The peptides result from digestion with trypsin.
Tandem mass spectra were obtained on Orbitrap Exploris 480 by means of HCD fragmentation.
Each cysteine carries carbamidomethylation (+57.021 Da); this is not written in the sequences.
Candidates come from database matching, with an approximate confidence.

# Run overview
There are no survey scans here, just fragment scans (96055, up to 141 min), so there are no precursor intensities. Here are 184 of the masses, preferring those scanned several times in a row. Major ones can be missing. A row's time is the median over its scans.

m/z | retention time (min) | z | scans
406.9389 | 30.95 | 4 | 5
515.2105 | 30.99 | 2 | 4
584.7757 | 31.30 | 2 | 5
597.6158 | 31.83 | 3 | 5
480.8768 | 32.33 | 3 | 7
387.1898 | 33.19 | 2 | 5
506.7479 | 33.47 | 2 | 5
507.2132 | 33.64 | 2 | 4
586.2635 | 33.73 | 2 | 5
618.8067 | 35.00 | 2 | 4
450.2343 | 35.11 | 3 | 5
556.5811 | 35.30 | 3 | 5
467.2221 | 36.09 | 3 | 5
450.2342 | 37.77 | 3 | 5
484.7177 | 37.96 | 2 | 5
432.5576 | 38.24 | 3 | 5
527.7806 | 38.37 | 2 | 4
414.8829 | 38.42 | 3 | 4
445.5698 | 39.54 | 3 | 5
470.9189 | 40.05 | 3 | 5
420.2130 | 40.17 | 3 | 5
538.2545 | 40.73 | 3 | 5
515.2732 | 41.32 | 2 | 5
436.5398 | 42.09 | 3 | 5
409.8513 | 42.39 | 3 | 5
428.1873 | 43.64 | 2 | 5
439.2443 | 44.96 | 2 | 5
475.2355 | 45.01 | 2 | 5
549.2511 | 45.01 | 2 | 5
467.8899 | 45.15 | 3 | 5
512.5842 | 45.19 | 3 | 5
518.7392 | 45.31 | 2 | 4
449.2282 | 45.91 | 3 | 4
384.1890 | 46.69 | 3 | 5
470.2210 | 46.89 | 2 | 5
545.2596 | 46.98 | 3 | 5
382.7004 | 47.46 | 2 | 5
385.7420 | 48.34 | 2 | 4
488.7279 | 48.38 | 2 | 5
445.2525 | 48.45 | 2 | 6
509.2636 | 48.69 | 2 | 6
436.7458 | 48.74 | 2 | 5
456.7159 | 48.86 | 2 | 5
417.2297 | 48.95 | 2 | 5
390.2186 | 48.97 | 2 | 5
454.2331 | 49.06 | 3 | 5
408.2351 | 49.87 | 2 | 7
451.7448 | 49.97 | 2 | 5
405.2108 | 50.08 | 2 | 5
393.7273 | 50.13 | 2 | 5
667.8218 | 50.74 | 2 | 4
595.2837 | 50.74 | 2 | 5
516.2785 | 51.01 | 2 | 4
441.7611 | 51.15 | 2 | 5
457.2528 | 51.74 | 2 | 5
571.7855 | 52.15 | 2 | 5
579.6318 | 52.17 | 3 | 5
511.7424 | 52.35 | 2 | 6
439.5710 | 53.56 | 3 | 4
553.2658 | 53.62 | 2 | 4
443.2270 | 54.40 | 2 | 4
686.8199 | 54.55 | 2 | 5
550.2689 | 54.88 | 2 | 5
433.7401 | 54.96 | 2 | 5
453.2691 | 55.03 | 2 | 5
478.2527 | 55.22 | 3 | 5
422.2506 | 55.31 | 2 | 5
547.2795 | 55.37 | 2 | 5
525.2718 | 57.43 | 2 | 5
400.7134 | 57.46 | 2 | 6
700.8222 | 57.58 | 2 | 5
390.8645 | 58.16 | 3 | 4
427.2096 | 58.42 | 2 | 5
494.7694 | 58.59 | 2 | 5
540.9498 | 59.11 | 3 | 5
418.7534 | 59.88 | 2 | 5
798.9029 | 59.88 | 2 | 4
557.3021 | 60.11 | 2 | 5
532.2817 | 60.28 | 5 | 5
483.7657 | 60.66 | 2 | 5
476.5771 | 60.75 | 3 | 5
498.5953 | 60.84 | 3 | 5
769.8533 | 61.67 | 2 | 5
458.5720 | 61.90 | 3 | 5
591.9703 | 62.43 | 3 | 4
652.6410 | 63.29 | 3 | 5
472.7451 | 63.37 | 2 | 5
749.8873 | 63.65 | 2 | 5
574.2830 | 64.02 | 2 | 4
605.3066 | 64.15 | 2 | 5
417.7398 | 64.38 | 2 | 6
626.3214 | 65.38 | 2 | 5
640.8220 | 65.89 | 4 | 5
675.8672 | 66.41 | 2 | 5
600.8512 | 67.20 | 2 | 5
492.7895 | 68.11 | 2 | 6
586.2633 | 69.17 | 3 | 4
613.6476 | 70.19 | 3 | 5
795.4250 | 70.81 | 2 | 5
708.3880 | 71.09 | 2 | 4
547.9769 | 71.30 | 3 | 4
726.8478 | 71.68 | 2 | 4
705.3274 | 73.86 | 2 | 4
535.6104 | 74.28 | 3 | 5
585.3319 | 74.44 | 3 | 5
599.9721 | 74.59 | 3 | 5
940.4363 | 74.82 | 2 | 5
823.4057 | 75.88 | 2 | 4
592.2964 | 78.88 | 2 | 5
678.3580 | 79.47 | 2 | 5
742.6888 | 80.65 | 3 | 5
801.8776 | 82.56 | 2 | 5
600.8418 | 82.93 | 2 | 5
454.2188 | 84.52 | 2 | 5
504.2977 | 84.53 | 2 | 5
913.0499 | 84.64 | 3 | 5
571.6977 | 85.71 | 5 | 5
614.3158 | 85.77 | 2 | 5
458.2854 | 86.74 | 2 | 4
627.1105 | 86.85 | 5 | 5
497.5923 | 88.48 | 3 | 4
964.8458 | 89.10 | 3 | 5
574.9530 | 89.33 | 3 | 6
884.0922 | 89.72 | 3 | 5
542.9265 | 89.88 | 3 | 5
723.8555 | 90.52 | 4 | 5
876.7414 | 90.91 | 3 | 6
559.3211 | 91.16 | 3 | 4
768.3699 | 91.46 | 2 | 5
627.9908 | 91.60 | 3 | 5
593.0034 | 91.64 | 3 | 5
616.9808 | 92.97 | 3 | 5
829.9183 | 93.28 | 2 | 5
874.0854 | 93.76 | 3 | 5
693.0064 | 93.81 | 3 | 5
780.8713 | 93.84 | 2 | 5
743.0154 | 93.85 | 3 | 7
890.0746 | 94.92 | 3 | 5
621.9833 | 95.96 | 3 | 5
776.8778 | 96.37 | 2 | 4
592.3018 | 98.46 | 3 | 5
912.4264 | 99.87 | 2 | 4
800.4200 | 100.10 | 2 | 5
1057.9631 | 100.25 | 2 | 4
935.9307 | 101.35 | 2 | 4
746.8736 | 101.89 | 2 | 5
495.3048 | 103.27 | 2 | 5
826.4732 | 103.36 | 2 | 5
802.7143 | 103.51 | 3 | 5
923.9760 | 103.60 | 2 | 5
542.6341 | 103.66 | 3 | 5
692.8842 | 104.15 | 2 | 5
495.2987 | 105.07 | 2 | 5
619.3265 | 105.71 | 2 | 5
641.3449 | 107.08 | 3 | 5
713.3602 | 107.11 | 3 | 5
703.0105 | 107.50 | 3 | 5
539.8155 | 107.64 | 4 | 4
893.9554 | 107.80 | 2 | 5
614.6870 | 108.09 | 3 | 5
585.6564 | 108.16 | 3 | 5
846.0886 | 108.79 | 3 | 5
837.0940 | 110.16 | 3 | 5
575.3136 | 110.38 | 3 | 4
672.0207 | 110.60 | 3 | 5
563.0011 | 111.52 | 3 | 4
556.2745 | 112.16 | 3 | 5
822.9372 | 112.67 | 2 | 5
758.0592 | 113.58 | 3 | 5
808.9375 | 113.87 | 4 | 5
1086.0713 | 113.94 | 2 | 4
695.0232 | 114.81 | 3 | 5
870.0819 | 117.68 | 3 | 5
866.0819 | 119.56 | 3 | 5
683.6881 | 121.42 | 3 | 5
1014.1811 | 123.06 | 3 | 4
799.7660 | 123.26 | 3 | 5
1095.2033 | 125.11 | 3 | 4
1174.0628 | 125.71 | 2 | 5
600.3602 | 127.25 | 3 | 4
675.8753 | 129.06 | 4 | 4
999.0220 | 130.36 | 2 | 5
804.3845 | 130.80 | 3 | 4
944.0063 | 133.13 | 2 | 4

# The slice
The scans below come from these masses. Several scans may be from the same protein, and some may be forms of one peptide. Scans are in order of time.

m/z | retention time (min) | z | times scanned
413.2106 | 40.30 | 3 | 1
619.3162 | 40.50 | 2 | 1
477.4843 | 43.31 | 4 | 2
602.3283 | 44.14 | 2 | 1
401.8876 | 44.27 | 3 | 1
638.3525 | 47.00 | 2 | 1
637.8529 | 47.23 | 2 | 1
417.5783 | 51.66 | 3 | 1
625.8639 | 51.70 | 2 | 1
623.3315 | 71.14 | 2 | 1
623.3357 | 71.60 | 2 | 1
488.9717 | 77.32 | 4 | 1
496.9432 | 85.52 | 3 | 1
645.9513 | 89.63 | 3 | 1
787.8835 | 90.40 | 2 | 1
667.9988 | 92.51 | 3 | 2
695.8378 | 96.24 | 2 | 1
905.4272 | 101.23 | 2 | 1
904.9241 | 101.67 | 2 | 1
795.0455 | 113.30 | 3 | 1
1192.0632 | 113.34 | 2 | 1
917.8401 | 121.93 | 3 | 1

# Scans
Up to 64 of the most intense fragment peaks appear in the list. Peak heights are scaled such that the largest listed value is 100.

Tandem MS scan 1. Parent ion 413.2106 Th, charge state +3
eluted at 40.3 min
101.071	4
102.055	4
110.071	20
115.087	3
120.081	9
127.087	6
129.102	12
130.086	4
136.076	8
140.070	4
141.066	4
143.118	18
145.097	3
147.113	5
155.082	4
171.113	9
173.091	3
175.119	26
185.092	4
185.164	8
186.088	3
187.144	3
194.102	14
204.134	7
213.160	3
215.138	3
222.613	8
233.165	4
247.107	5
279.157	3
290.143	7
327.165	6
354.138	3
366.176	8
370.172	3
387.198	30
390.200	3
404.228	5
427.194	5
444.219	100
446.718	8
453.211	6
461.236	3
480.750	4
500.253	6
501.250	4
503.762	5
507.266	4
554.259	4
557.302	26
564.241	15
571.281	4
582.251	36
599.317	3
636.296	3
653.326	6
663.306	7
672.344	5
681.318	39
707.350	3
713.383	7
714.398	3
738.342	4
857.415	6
Assignments: 175.12 y1 | 290.14 y2 | 387.20 y3 | 194.10 y3 2+ | 444.22 y4 | 222.61 y4 2+ | 557.30 y5 | 279.16 y5 2+ | 366.18 b3 | 453.21 b4 | 582.25 b5 | 681.32 b6 | 370.17 y3-NH3 | 427.19 y4-NH3 | 564.24 b5-H2O | 663.31 b6-H2O | 554.26 a5 | 653.33 a6 | 127.09 internal GP-CO | 143.12 internal LG-CO | 155.08 internal GP | 171.11 internal LG | 185.16 internal VL-CO | 213.16 internal VL | 354.14 internal EHS | 102.06 imm. E | 110.07 imm. H
Potential peptides:
1) VEHSEVLGPDR (99%)
From: alpha-L-rhamnosidase (pRL100260, Q1M7P3, Rhizobium johnstonii)

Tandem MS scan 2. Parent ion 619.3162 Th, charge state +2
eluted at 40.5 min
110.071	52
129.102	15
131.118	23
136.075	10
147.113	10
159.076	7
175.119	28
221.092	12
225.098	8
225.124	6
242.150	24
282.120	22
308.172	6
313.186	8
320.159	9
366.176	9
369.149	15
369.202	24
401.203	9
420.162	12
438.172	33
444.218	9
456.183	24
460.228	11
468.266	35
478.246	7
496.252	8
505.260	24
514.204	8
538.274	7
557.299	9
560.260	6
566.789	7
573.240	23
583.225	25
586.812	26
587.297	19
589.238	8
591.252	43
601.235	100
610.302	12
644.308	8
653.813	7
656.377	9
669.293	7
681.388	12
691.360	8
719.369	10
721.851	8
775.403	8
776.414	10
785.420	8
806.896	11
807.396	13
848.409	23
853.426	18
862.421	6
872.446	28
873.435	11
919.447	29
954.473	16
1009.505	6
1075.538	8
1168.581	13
The same neutral mass as scan 1, at another charge and at about the same time. Shared peaks include scan 1's b3, y1, y4 and y5.
Assignments: 175.12 y1 | 444.22 y4 | 557.30 y5 | 656.38 y6 | 785.42 y7 | 872.45 y8 | 1009.51 y9 | 505.26 y9 2+ | 366.18 b3 | 496.25 y9-H2O 2+ | 610.30 prec-H2O 2+ | 110.07 imm. H
Potential peptides:
1) VEHSEVLGPDR (90%)
From: alpha-L-rhamnosidase (pRL100260, Q1M7P3, Rhizobium johnstonii)
Probable second peptide in the scan: LQAVHHDVTGDNVVGHR (3+, m/z 618.65): 242.15 b2 | 313.19 b3 | 369.20 y3 | 468.27 y4 | 853.43 y8 | 954.47 y9

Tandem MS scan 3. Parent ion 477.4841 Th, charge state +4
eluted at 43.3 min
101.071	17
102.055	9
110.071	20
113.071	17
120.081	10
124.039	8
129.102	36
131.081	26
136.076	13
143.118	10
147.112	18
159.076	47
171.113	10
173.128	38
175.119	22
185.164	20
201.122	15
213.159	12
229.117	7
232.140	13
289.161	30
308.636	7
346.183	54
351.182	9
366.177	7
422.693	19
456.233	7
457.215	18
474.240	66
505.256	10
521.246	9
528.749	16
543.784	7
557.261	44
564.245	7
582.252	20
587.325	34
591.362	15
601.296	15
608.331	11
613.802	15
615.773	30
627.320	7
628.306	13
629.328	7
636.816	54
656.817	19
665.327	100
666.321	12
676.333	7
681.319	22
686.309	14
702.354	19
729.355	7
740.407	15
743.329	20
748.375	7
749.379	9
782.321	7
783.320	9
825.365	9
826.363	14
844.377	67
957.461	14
Compared with scan 1, the neutral mass is about 669.30 Da heavier. Recurring here: that scan's b3, b5, b6 and y1. Shifted by that mass, divided by the ion's charge: scan 1's y3 2+ to 528.75 (y8 2+ here), y4 2+ to 557.26 (y9 2+ here), y5 2+ to 613.80 (y10 2+ here).
Assignments: 175.12 y1 | 289.16 y2 | 528.75 y8 2+ | 557.26 y9 2+ | 613.80 y10 2+ | 229.12 b2 | 366.18 b3 | 582.25 b5 | 681.32 b6 | 564.25 b5-H2O | 601.30 b11-H2O 2+ | 201.12 a2 | 102.06 imm. E | 110.07 imm. H | 120.08 imm. F
Potential peptides:
1) VEHSEVLGPDRHFDNR (99%)
From: alpha-L-rhamnosidase (pRL100260, Q1M7P3, Rhizobium johnstonii)
Probable second peptide in the scan: TGADRDLDLQNGR (3+, m/z 477.57): 159.08 b2 | 232.14 y2 | 346.18 y3 | 474.24 y4 | 587.33 y5 | 702.35 y6 | 729.36 b7 | 844.38 b8 | 957.46 b9

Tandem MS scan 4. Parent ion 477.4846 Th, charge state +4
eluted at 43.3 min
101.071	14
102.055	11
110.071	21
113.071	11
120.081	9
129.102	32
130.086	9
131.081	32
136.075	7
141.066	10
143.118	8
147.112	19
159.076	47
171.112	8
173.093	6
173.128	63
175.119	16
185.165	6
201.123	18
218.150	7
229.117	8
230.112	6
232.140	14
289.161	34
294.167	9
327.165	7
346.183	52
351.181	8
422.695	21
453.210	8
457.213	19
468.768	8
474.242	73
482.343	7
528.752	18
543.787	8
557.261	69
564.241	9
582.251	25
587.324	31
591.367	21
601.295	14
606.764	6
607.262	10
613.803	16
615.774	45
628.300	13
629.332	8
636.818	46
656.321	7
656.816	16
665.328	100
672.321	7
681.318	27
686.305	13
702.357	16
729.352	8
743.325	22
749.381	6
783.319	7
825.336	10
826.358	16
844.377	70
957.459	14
Same precursor as scan 3 and at about the same time. Recurring here: scan 3's b2, b5, b6, y1, y2, y8 2+, y9 2+ and y10 2+.
Assignments: 175.12 y1 | 289.16 y2 | 230.11 y5 3+ | 528.75 y8 2+ | 557.26 y9 2+ | 613.80 y10 2+ | 229.12 b2 | 453.21 b4 | 582.25 b5 | 681.32 b6 | 564.24 b5-H2O | 601.30 b11-H2O 2+ | 201.12 a2 | 102.06 imm. E | 110.07 imm. H | 120.08 imm. F
Potential peptides:
1) VEHSEVLGPDRHFDNR (99%)
From: alpha-L-rhamnosidase (pRL100260, Q1M7P3, Rhizobium johnstonii)
Probable second peptide in the scan: TGADRDLDLQNGR (3+, m/z 477.57): 159.08 b2 | 232.14 y2 | 346.18 y3 | 474.24 y4 | 587.32 y5 | 729.35 b7 | 844.38 b8 | 957.46 b9

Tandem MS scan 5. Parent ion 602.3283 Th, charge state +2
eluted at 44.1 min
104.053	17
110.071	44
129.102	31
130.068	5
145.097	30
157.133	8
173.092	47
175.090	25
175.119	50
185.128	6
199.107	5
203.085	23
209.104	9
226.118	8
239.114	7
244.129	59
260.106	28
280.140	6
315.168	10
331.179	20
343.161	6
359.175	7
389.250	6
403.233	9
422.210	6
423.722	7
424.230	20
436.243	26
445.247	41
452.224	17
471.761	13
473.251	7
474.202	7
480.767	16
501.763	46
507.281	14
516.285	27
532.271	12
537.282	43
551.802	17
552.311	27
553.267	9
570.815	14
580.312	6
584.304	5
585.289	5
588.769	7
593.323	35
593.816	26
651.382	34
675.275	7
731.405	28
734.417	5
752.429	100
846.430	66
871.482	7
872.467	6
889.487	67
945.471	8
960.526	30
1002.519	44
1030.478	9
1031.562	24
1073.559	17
Assignments: 175.12 y1 | 389.25 y3 | 552.31 y4 | 651.38 y5 | 752.43 y6 | 889.49 y7 | 445.25 y7 2+ | 960.53 y8 | 480.77 y8 2+ | 1031.56 y9 | 516.29 y9 2+ | 551.80 y10 2+ | 173.09 b2 | 244.13 b3 | 315.17 b4 | 452.22 b5 | 553.27 b6 | 734.42 y6-H2O | 871.48 y7-H2O | 872.47 y7-NH3 | 436.24 y7-H2O 2+ | 471.76 y8-H2O 2+ | 507.28 y9-H2O 2+ | 226.12 b3-H2O | 145.10 a2 | 424.23 a5 | 593.32 prec-H2O 2+ | 593.82 prec-NH3 2+ | 209.10 internal AH | 239.11 internal HT | 280.14 internal AAH | 110.07 imm. H
Potential peptides:
1) TAAAHTVYTLR (99%)
From: alpha-L-rhamnosidase (pRL100260, Q1M7P3, Rhizobium johnstonii)

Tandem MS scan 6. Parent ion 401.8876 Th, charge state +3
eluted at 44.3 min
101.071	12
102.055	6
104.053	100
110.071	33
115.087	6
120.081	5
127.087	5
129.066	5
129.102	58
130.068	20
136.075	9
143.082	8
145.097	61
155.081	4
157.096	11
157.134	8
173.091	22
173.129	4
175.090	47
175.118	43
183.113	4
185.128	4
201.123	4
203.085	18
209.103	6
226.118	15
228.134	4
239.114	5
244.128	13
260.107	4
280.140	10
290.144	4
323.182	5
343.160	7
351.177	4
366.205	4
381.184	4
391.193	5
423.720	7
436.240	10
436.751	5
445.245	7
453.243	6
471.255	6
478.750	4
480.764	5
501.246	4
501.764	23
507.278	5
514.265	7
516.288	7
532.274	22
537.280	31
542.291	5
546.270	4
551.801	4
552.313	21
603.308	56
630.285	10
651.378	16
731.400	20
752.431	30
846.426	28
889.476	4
The same neutral mass as scan 5, in a different charge state and at about the same time. The peaks in common include that scan's y4, y5, y6, y7, y7 2+, y8 2+, y9 2+ and y10 2+.
Assignments: 175.12 y1 | 552.31 y4 | 651.38 y5 | 752.43 y6 | 889.48 y7 | 445.25 y7 2+ | 480.76 y8 2+ | 516.29 y9 2+ | 551.80 y10 2+ | 173.09 b2 | 244.13 b3 | 436.24 y7-H2O 2+ | 507.28 y9-H2O 2+ | 155.08 b2-H2O | 226.12 b3-H2O | 145.10 a2 | 280.14 internal AAH | 351.18 internal AAAH | 381.18 internal AAHT | 501.25 internal HTVY | 110.07 imm. H | 136.08 imm. Y
Potential peptides:
1) TAAAHTVYTLR (99%)
From: alpha-L-rhamnosidase (pRL100260, Q1M7P3, Rhizobium johnstonii)
Probable second peptide in the scan: MAGVDKAEIDR (3+, m/z 402.20): 203.09 b2 | 260.11 b3 | 290.14 y2 | 532.27 y4 | 603.31 y5 | 731.40 y6 | 846.43 y7

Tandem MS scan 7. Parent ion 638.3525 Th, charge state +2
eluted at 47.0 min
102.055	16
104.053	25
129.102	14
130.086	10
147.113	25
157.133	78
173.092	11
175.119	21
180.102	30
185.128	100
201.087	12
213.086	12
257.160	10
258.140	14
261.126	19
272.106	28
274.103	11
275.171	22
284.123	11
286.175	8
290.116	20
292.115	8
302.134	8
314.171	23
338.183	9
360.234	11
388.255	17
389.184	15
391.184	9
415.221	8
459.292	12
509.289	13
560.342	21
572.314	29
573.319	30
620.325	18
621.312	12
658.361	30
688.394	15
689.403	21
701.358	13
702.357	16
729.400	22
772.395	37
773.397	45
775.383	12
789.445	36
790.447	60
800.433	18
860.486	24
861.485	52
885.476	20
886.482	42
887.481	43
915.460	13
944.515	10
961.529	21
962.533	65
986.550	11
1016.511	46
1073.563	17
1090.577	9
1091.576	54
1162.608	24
Assignments: 147.11 y1 | 275.17 y2 | 388.26 y3 | 459.29 y4 | 560.34 y5 | 688.39 y6 | 789.45 y7 | 860.49 y8 | 961.53 y9 | 1090.58 y10 | 185.13 b2 | 314.17 b3 | 415.22 b4 | 129.10 y1-H2O | 130.09 y1-NH3 | 257.16 y2-H2O | 157.13 a2 | 286.18 a3 | 284.12 internal AET-H2O | 302.13 internal AET | 102.06 imm. E | 689.40 y6 isotope | 790.45 y7 isotope | 861.49 y8 isotope | 962.53 y9 isotope | 1091.58 y10 isotope
Potential peptides:
1) LAETATQTAIQK at M+1 (99%)
From: Quorum sensing dependent regulator (cinS, D1YSL8, Rhizobium johnstonii)

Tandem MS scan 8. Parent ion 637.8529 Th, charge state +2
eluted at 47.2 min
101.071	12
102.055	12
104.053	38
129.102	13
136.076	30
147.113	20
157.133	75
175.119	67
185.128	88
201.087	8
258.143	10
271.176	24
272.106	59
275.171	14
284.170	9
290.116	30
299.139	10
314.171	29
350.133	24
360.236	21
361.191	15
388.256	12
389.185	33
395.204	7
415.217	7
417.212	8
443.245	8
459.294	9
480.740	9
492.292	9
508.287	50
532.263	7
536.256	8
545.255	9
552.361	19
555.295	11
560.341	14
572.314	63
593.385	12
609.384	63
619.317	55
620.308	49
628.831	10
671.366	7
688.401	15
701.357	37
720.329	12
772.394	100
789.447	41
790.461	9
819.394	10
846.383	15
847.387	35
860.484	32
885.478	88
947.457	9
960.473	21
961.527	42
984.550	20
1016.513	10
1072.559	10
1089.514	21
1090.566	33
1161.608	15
Assignments: 147.11 y1 | 275.17 y2 | 388.26 y3 | 459.29 y4 | 560.34 y5 | 688.40 y6 | 789.45 y7 | 860.48 y8 | 961.53 y9 | 1090.57 y10 | 1161.61 y11 | 185.13 b2 | 314.17 b3 | 415.22 b4 | 129.10 y1-H2O | 258.14 y2-NH3 | 671.37 y6-NH3 | 1072.56 y10-H2O | 157.13 a2 | 101.07 imm. Q | 102.06 imm. E
Potential peptides:
1) LAETATQTAIQK (99%)
From: Quorum sensing dependent regulator (cinS, D1YSL8, Rhizobium johnstonii)
Probable second peptide in the scan: GTMVLAEPDGRK (2+, m/z 637.33): 290.12 b3 | 360.24 y3 | 389.19 b4 | 572.31 y5 | 701.36 y6 | 772.39 y7 | 885.48 y8 | 984.55 y9

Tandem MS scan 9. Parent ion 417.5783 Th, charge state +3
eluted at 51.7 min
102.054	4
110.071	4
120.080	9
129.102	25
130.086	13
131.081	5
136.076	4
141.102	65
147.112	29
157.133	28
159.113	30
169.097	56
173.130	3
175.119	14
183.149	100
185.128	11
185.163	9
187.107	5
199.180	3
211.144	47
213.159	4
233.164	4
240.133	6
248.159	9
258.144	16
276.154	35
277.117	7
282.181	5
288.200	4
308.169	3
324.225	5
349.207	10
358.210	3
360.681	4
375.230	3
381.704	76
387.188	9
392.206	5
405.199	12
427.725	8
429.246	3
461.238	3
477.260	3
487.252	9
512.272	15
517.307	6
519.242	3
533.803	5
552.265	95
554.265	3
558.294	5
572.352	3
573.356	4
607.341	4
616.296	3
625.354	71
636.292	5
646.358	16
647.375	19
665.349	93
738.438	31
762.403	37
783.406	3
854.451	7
Assignments: 175.12 y1 | 517.31 y5 | 646.36 y6 | 783.41 y7 | 392.21 y7 2+ | 854.45 y8 | 427.73 y8 2+ | 477.26 y9 2+ | 533.80 y10 2+ | 185.13 b2 | 157.13 a2 | 102.05 imm. E | 110.07 imm. H
Potential peptides:
1) ALLVAHETAAVR (90%)
From: alpha-L-rhamnosidase (pRL100260, Q1M7P3, Rhizobium johnstonii)
Probable second peptide in the scan: APIFEEK (2+, m/z 417.22): 147.11 y1 | 169.10 b2 | 276.15 y2 | 282.18 b3 | 405.20 y3 | 429.25 b4 | 552.27 y4 | 558.29 b5 | 665.35 y5 | 762.40 y6

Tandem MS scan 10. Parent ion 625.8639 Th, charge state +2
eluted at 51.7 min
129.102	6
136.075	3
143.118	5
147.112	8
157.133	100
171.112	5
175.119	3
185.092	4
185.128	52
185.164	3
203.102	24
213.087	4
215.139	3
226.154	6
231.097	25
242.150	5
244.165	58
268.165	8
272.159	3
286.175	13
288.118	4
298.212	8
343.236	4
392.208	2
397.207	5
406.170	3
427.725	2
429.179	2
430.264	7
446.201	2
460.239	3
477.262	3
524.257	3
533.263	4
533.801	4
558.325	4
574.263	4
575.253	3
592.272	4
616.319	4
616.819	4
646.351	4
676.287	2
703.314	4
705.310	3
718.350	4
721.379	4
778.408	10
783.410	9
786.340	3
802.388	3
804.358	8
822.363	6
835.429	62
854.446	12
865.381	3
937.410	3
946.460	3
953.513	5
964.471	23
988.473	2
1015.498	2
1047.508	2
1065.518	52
The same neutral mass as scan 9, in a different charge state and at about the same time. Shared peaks include scan 9's y1, y6, y7, y7 2+, y8, y8 2+, y9 2+ and y10 2+.
Assignments: 175.12 y1 | 646.35 y6 | 783.41 y7 | 392.21 y7 2+ | 854.45 y8 | 427.73 y8 2+ | 953.51 y9 | 477.26 y9 2+ | 533.80 y10 2+ | 185.13 b2 | 298.21 b3 | 157.13 a2 | 242.15 internal AAV
Potential peptides:
1) ALLVAHETAAVR (99%)
From: alpha-L-rhamnosidase (pRL100260, Q1M7P3, Rhizobium johnstonii)
Probable second peptide in the scan: AITEGGYQSVPK (2+, m/z 625.33): 147.11 y1 | 244.17 y2 | 286.18 b3 | 343.24 y3 | 430.26 y4 | 558.33 y5 | 778.41 y7 | 835.43 y8 | 964.47 y9 | 1065.52 y10

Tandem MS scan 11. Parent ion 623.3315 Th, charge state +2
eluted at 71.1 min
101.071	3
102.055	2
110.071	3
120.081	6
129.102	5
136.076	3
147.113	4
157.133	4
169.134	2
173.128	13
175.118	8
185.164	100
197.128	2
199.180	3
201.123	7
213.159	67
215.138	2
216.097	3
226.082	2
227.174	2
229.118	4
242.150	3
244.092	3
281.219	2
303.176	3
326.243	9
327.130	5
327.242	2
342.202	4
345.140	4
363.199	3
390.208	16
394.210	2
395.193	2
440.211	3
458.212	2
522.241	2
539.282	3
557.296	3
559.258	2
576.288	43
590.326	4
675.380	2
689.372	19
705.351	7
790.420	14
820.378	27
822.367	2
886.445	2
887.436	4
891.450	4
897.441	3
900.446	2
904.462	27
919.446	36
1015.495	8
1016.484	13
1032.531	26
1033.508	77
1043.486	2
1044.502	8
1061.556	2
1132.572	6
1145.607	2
Assignments: 175.12 y1 | 303.18 y2 | 390.21 y3 | 576.29 y4 | 689.37 y5 | 790.42 y6 | 904.46 y7 | 1033.51 y8 | 1132.57 y9 | 213.16 b2 | 342.20 b3 | 557.30 b5 | 559.26 y4-NH3 | 886.45 y7-H2O | 887.44 y7-NH3 | 1015.50 y8-H2O | 1016.48 y8-NH3 | 539.28 b5-H2O | 185.16 a2 | 197.13 internal TI-H2O | 201.12 internal VE-CO | 215.14 internal TI | 216.10 internal NT | 226.08 internal EN-H2O | 229.12 internal VE | 244.09 internal EN | 327.13 internal ENT-H2O | 345.14 internal ENT | 101.07 imm. Q | 102.06 imm. E
Potential peptides:
1) LVENTIWSQR (99%)
From: alpha-L-rhamnosidase (pRL100260, Q1M7P3, Rhizobium johnstonii)
Probable second peptide in the scan: VLIVDDQVTSR (2+, m/z 622.85): 326.24 b3 | 363.20 y3 | 590.33 y5 | 705.35 y6 | 820.38 y7 | 919.45 y8 | 1032.53 y9 | 1145.61 y10

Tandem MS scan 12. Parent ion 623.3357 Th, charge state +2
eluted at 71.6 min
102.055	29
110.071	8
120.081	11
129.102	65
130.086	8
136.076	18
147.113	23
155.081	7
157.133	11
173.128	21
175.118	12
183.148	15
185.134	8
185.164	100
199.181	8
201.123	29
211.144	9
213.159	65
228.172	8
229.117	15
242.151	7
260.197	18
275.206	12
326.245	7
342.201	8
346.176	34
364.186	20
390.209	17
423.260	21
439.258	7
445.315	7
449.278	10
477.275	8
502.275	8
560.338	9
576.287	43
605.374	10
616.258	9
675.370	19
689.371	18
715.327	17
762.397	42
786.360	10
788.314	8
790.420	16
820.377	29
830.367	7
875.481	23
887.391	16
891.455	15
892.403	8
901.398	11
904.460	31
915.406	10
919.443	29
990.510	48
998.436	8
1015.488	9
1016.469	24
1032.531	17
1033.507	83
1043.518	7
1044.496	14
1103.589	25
Same precursor as scan 11 and at about the same time. Shared peaks include that scan's b3, y1, y3, y4, y5, y6, y7 and y8.
Assignments: 175.12 y1 | 390.21 y3 | 576.29 y4 | 689.37 y5 | 790.42 y6 | 904.46 y7 | 1033.51 y8 | 213.16 b2 | 342.20 b3 | 1015.49 y8-H2O | 1016.47 y8-NH3 | 185.16 a2 | 102.06 imm. E
Potential peptides:
1) LVENTIWSQR (99%)
From: alpha-L-rhamnosidase (pRL100260, Q1M7P3, Rhizobium johnstonii)

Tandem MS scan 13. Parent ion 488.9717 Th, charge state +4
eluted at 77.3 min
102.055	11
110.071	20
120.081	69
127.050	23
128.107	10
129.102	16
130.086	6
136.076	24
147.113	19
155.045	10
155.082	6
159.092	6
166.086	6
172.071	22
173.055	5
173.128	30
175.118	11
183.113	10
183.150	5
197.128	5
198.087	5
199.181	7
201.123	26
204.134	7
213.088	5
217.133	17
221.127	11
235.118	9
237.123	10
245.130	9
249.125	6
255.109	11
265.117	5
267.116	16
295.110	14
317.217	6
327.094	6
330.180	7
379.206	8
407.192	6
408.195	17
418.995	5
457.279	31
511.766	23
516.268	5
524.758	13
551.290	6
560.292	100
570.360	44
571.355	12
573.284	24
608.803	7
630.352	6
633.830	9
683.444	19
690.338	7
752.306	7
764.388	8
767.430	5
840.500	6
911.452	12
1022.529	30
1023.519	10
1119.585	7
Assignments: 175.12 y1 | 379.21 y3 | 516.27 y4 | 764.39 y6 | 911.45 y7 | 524.76 y8 2+ | 573.28 y9 2+ | 608.80 y10 2+ | 690.34 y11 2+ | 172.07 b2 | 155.05 b2-NH3 | 327.09 b4-NH3 | 102.06 imm. E | 110.07 imm. H | 120.08 imm. F | 136.08 imm. Y
Potential peptides:
1) GNGDETYAPHFTFHGFR (99%)
From: alpha-L-rhamnosidase (pRL100260, Q1M7P3, Rhizobium johnstonii)

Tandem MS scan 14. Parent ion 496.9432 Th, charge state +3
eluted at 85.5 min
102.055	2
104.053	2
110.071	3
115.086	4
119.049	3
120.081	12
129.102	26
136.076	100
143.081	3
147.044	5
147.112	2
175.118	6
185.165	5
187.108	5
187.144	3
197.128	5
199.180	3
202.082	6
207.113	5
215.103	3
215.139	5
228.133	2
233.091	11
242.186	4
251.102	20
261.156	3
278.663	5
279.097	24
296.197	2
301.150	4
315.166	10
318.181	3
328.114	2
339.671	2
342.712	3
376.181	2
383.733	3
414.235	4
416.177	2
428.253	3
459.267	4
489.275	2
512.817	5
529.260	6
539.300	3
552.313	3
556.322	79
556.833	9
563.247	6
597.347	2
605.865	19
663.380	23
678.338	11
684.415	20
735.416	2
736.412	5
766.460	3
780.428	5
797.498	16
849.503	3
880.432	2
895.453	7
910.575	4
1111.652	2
Assignments: 175.12 y1 | 459.27 y4 | 556.32 y5 | 278.66 y5 2+ | 684.42 y6 | 342.71 y6 2+ | 797.50 y7 | 910.58 y8 | 512.82 y9 2+ | 1111.65 y10 | 605.87 y11 2+ | 663.38 y12 2+ | 279.10 b2 | 539.30 y5-NH3 | 597.35 y11-NH3 2+ | 251.10 a2 | 187.11 internal VS | 202.08 internal SN | 215.10 internal DV | 228.13 internal NL | 242.19 internal LK | 301.15 internal VSN | 315.17 internal SNL | 414.24 internal VSNL | 416.18 internal DVSN | 428.25 internal SNLL | 136.08 imm. Y
Potential peptides:
1) YDVSNLLKPGLNR (99%)
From: alpha-L-rhamnosidase (pRL100260, Q1M7P3, Rhizobium johnstonii)

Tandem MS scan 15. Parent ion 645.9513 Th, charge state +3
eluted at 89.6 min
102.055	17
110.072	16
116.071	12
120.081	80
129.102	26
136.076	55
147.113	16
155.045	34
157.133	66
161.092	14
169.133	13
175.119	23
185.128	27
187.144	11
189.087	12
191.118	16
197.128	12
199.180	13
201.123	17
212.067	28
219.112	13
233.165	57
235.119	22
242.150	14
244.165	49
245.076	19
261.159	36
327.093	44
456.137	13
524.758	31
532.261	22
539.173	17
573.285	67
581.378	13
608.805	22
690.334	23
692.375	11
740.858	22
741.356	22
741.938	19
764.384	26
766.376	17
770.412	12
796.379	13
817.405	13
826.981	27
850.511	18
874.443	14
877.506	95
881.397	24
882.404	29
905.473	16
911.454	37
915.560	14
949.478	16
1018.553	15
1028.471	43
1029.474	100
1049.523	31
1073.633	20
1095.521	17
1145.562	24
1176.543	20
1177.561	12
Relative to scan 13, the neutral mass is about 17.03 Da lighter. Shared peaks include that scan's y1, y6, y7, y8 2+, y9 2+, y10 2+ and y11 2+. Shifted by that mass: that scan's b2 to 155.05.
Assignments: 175.12 y1 | 764.38 y6 | 911.45 y7 | 524.76 y8 2+ | 1145.56 y9 | 573.29 y9 2+ | 608.81 y10 2+ | 690.33 y11 2+ | 740.86 y12 2+ | 155.05 b2 | 212.07 b3 | 327.09 b4 | 456.14 b5 | 796.38 y13-H2O 2+ | 882.40 y15-H2O 2+ | 539.17 b6-H2O | 102.06 imm. E | 110.07 imm. H | 120.08 imm. F | 136.08 imm. Y | 741.36 y12 2+ isotope
Potential peptides:
1) GN[Ammonia-loss]GDETYAPHFTFHGFR (70%)
2) another sequence or form (30%)
From: alpha-L-rhamnosidase (pRL100260, Q1M7P3, Rhizobium johnstonii), if the peptide is right

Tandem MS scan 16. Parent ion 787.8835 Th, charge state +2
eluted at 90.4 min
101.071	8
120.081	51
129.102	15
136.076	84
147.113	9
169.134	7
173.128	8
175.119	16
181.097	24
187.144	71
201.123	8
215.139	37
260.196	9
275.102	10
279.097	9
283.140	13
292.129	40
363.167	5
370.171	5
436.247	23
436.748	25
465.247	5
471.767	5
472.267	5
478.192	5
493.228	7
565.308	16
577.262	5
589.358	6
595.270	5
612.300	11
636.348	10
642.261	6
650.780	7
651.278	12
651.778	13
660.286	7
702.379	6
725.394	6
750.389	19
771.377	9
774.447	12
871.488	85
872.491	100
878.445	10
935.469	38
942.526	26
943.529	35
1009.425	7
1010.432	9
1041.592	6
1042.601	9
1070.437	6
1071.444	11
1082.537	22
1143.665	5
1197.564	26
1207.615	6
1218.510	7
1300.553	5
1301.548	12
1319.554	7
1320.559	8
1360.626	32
Assignments: 175.12 y1 | 565.31 y5 | 636.35 y6 | 750.39 y7 | 878.45 y8 | 935.47 y9 | 1082.54 y10 | 1197.56 y11 | 1360.63 y12 | 215.14 b2 | 493.23 b4 | 187.14 a2 | 101.07 imm. Q | 120.08 imm. F | 136.08 imm. Y
Potential peptides:
1) TIYDFGQNAGGYIR (99%)
From: alpha-L-rhamnosidase (pRL100260, Q1M7P3, Rhizobium johnstonii)
Probable second peptide in the scan: YQADYKDDAFTVAPGQSIELK (3+, m/z 787.05): 147.11 y1 | 260.20 y2 | 292.13 b2 | 363.17 b3 | 478.19 b4 | 589.36 y5 | 871.49 y8 | 942.53 y9 | 1041.59 y10 | 1070.44 b9

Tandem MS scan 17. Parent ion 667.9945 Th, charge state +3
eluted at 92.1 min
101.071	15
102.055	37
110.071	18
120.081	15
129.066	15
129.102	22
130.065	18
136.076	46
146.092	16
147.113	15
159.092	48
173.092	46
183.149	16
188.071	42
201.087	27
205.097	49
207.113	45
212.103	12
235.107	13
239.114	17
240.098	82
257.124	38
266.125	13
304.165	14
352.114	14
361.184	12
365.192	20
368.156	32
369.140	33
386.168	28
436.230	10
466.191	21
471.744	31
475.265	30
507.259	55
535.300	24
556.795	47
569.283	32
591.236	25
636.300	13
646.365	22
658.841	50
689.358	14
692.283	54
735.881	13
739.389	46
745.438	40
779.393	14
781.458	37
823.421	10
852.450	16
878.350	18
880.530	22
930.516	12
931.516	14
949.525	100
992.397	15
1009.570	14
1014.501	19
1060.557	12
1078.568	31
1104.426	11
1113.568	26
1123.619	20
Assignments: 361.18 y3 | 591.24 y5 | 692.28 y6 | 878.35 y7 | 992.40 y8 | 781.46 b7 | 880.53 b8 | 1009.57 b9 | 1123.62 b10 | 1104.43 y9-NH3 | 102.06 a1 | 159.09 imm. W
Potential peptides:
1) ELRPLTAVENWTDDEGR at M+1 (90%)
From: alpha-L-rhamnosidase (pRL100260, Q1M7P3, Rhizobium johnstonii)

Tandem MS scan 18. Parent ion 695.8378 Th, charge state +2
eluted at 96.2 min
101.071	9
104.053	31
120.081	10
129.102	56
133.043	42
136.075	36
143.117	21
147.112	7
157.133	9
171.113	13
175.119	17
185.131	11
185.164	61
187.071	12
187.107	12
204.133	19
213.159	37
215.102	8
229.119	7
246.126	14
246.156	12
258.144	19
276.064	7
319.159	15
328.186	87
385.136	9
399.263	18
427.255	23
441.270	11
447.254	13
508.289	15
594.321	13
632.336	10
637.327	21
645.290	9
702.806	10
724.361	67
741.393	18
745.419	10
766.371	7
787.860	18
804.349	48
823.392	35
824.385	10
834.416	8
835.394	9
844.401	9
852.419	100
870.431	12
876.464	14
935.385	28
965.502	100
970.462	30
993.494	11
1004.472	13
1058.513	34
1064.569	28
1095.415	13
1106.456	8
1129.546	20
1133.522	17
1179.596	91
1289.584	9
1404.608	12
Assignments: 175.12 y1 | 246.16 y2 | 637.33 y5 | 766.37 y6 | 823.39 y7 | 970.46 y8 | 1133.52 y9 | 258.14 b3 | 120.08 imm. F | 136.08 imm. Y
Potential peptides:
1) SGIYFGEIYDAR (90%)
From: alpha-L-rhamnosidase (pRL100260, Q1M7P3, Rhizobium johnstonii)
Probable second peptide in the scan: AGYKPGDDMCLGLDCASTEFFKDGK (4+, m/z 696.31): 147.11 y1 | 204.13 y2 | 319.16 y3 | 447.25 y4 | 594.32 y5 | 741.39 y6 | 804.35 b8 | 870.43 y7 | 935.39 b9 | 1058.51 y9 | 1095.42 b10 | 1129.55 y10 | 1289.58 y11 | 1404.61 y12

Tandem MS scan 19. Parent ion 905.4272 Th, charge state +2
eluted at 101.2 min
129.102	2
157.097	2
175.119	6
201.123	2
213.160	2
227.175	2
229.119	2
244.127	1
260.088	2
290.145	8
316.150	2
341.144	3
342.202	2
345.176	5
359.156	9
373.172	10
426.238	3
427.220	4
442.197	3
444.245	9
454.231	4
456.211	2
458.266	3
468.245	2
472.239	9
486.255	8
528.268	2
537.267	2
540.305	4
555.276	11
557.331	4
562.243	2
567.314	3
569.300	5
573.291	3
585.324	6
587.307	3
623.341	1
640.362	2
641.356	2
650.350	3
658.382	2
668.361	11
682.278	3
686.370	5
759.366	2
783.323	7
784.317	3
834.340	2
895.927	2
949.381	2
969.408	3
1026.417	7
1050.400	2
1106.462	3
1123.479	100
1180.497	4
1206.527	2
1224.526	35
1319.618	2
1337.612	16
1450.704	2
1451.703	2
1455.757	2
Assignments: 175.12 y1 | 290.15 y2 | 682.28 y5 | 783.32 y6 | 969.41 y7 | 1026.42 y8 | 1123.48 y9 | 562.24 y9 2+ | 1224.53 y10 | 1337.61 y11 | 1450.70 y12 | 157.10 b2 | 244.13 b3 | 359.16 b4 | 472.24 b5 | 585.32 b6 | 686.37 b7 | 1106.46 y9-NH3 | 1206.53 y10-H2O | 341.14 b4-H2O | 454.23 b5-H2O | 567.31 b6-H2O | 668.36 b7-H2O | 129.10 a2 | 444.25 a5 | 557.33 a6 | 895.93 prec-H2O 2+ | 201.12 internal DL-CO | 227.18 internal LL | 229.12 internal DL | 260.09 internal GSD | 316.15 internal SDL | 342.20 internal DLL | 373.17 internal GSDL | 1451.70 y12 isotope
Potential peptides:
1) VGSDLLTPGWTNYDDR at M+1 (99%)
From: alpha-L-rhamnosidase (pRL100260, Q1M7P3, Rhizobium johnstonii)

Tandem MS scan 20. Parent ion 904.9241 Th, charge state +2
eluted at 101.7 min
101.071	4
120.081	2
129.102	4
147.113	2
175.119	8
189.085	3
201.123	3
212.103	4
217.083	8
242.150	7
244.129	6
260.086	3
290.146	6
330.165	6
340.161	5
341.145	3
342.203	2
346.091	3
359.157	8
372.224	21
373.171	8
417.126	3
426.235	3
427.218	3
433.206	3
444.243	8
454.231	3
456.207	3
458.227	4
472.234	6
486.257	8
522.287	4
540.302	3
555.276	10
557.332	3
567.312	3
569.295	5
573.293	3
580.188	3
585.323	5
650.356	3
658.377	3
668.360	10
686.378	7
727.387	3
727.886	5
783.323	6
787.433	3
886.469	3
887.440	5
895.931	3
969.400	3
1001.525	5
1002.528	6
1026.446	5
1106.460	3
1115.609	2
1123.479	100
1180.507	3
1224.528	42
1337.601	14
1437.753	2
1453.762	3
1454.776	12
Assignments: 175.12 y1 | 290.15 y2 | 783.32 y6 | 969.40 y7 | 1123.48 y9 | 1224.53 y10 | 1337.60 y11 | 244.13 b3 | 359.16 b4 | 472.23 b5 | 585.32 b6 | 686.38 b7 | 1106.46 y9-NH3 | 341.15 b4-H2O | 454.23 b5-H2O | 567.31 b6-H2O | 668.36 b7-H2O | 129.10 a2 | 444.24 a5 | 557.33 a6 | 658.38 a7 | 895.93 prec-H2O 2+ | 260.09 internal GSD | 342.20 internal DLL | 373.17 internal GSDL
Potential peptides:
1) VGSDLLTPGWTNYDDR (99%)
From: alpha-L-rhamnosidase (pRL100260, Q1M7P3, Rhizobium johnstonii)

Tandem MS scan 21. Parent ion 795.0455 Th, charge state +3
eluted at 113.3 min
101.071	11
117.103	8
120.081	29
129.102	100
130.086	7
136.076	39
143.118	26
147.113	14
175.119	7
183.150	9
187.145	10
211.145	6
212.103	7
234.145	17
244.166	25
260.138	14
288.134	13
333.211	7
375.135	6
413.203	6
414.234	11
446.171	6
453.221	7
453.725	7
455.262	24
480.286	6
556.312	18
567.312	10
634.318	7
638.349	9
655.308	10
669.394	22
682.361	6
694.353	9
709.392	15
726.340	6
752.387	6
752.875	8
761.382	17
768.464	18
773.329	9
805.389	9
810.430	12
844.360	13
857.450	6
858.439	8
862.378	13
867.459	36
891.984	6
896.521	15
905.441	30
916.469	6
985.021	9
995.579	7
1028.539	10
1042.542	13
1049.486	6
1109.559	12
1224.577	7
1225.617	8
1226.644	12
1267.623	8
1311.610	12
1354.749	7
Assignments: 147.11 y1 | 234.15 y2 | 333.21 y3 | 480.29 y4 | 567.31 y5 | 638.35 y6 | 709.39 y7 | 810.43 y8 | 867.46 y9 | 1109.56 y12 | 1224.58 y13 | 1311.61 y14 | 761.38 y16 2+ | 288.13 b2 | 862.38 b8 | 129.10 y1-H2O | 130.09 y1-NH3 | 752.39 y16-H2O 2+ | 752.88 y16-NH3 2+ | 773.33 b7-H2O | 844.36 b8-H2O | 260.14 a2 | 413.20 internal PLSD | 446.17 internal WSGD | 101.07 imm. Q | 120.08 imm. F
Potential peptides:
1) TWSGDMIAPLSDGGQGTAASFVSK (99%)
From: alpha-L-rhamnosidase (pRL100260, Q1M7P3, Rhizobium johnstonii)

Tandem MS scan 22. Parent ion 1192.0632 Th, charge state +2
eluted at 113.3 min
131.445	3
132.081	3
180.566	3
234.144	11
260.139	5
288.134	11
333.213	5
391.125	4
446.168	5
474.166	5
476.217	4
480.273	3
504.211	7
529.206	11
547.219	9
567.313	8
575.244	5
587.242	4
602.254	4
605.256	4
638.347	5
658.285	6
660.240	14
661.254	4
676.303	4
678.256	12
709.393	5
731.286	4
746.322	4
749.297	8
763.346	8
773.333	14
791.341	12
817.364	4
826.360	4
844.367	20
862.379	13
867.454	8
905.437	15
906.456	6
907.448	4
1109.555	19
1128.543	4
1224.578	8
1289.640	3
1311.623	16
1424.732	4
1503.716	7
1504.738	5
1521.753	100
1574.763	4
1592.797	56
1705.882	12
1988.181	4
Same neutral mass as scan 21, in a different charge state and at about the same time. Shared peaks include that scan's y3, y5, y6, y7, y9, y12, y13 and y14.
Assignments: 234.14 y2 | 333.21 y3 | 480.27 y4 | 567.31 y5 | 638.35 y6 | 709.39 y7 | 867.45 y9 | 1109.56 y12 | 1224.58 y13 | 1311.62 y14 | 1521.75 y16 | 1592.80 y17 | 1705.88 y18 | 288.13 b2 | 547.22 b5 | 678.26 b6 | 791.34 b7 | 862.38 b8 | 1503.72 y16-H2O | 1504.74 y16-NH3 | 1574.76 y17-H2O | 529.21 b5-H2O | 660.24 b6-H2O | 773.33 b7-H2O | 844.37 b8-H2O | 260.14 a2 | 763.35 a7 | 391.13 internal SGDM | 446.17 internal WSGD
Potential peptides:
1) TWSGDMIAPLSDGGQGTAASFVSK (99%)
From: alpha-L-rhamnosidase (pRL100260, Q1M7P3, Rhizobium johnstonii)

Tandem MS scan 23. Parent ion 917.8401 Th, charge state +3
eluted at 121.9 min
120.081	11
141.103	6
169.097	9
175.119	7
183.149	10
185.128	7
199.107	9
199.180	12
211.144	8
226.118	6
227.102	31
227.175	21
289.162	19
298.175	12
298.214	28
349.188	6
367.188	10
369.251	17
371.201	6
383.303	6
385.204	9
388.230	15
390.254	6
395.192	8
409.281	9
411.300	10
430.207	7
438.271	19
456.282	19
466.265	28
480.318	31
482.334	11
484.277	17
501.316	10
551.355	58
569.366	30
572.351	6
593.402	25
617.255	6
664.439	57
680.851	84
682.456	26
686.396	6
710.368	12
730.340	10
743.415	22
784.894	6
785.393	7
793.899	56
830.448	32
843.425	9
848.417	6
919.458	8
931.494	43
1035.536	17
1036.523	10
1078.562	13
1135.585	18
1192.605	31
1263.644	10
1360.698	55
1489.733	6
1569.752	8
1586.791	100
Assignments: 175.12 y1 | 289.16 y2 | 388.23 y3 | 501.32 y4 | 572.35 y5 | 686.40 y6 | 743.42 y7 | 830.45 y8 | 931.49 y9 | 1078.56 y10 | 1135.59 y11 | 1192.61 y12 | 1263.64 y13 | 1360.70 y14 | 680.85 y14 2+ | 1489.73 y15 | 1586.79 y16 | 793.90 y16 2+ | 843.43 y17 2+ | 1035.54 y21 2+ | 227.18 b2 | 298.21 b3 | 411.30 b4 | 482.33 b5 | 569.37 b6 | 682.46 b7 | 371.20 y3-NH3 | 1569.75 y16-NH3 | 784.89 y16-H2O 2+ | 785.39 y16-NH3 2+ | 551.36 b6-H2O | 664.44 b7-H2O | 199.18 a2 | 383.30 a4 | 141.10 internal PA-CO | 169.10 internal PA | 183.15 internal IP-CO | 185.13 internal LA | 199.11 internal PE-CO | 211.14 internal IP | 226.12 internal PAG | 227.10 internal PE | 298.18 internal SIP | 369.25 internal LAIA | 395.19 internal PEPA | 430.21 internal PAGGF | 484.28 internal PISSV | 120.08 imm. F
Potential peptides:
1) ILAIASIPISSVPEPAGGFTSGNALVNR (99%)
From: alpha-L-rhamnosidase (pRL100260, Q1M7P3, Rhizobium johnstonii)

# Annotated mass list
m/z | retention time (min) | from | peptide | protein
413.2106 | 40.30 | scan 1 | VEHSEVLGPDR | alpha-L-rhamnosidase (Q1M7P3)
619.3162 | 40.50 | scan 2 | VEHSEVLGPDR | alpha-L-rhamnosidase (Q1M7P3)
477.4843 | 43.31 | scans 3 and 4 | VEHSEVLGPDRHFDNR | alpha-L-rhamnosidase (Q1M7P3)
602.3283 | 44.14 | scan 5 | TAAAHTVYTLR | alpha-L-rhamnosidase (Q1M7P3)
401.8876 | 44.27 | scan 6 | TAAAHTVYTLR | alpha-L-rhamnosidase (Q1M7P3)
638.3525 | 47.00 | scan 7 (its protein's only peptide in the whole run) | LAETATQTAIQK at M+1 | cinS (rests on one peptide)
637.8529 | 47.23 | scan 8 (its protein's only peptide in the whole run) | LAETATQTAIQK | cinS (rests on one peptide)
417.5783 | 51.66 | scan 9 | ALLVAHETAAVR | alpha-L-rhamnosidase (Q1M7P3)
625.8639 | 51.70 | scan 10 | ALLVAHETAAVR | alpha-L-rhamnosidase (Q1M7P3)
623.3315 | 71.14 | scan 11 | LVENTIWSQR | alpha-L-rhamnosidase (Q1M7P3)
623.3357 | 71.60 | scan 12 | LVENTIWSQR | alpha-L-rhamnosidase (Q1M7P3)
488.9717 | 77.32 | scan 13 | GNGDETYAPHFTFHGFR | alpha-L-rhamnosidase (Q1M7P3)
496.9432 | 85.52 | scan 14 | YDVSNLLKPGLNR | alpha-L-rhamnosidase (Q1M7P3)
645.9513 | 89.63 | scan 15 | GN[Ammonia-loss]GDETYAPHFTFHGFR (uncertain) | alpha-L-rhamnosidase (Q1M7P3), if the peptide is right
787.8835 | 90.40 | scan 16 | TIYDFGQNAGGYIR | alpha-L-rhamnosidase (Q1M7P3)
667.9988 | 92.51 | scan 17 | ELRPLTAVENWTDDEGR at M+1 | alpha-L-rhamnosidase (Q1M7P3)
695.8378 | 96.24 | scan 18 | SGIYFGEIYDAR | alpha-L-rhamnosidase (Q1M7P3)
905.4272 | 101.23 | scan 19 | VGSDLLTPGWTNYDDR at M+1 | alpha-L-rhamnosidase (Q1M7P3)
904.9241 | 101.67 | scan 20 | VGSDLLTPGWTNYDDR | alpha-L-rhamnosidase (Q1M7P3)
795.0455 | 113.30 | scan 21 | TWSGDMIAPLSDGGQGTAASFVSK | alpha-L-rhamnosidase (Q1M7P3)
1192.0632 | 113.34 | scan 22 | TWSGDMIAPLSDGGQGTAASFVSK | alpha-L-rhamnosidase (Q1M7P3)
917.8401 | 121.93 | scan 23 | ILAIASIPISSVPEPAGGFTSGNALVNR | alpha-L-rhamnosidase (Q1M7P3)

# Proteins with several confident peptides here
- Scans 1, 2, 3, 4, 5, 6, 9, 10, 11, 12, 13, 14, 16, 17, 18, 19, 20, 21, 22 and 23: 13 peptides of alpha-L-rhamnosidase (pRL100260, Q1M7P3, Rhizobium johnstonii). These scans cover residues 16-39, 69-84, 90-102, 161-172, 190-232, 245-260, 264-291 and 303-340 of its 773 residues. Scan 15 may belong here too.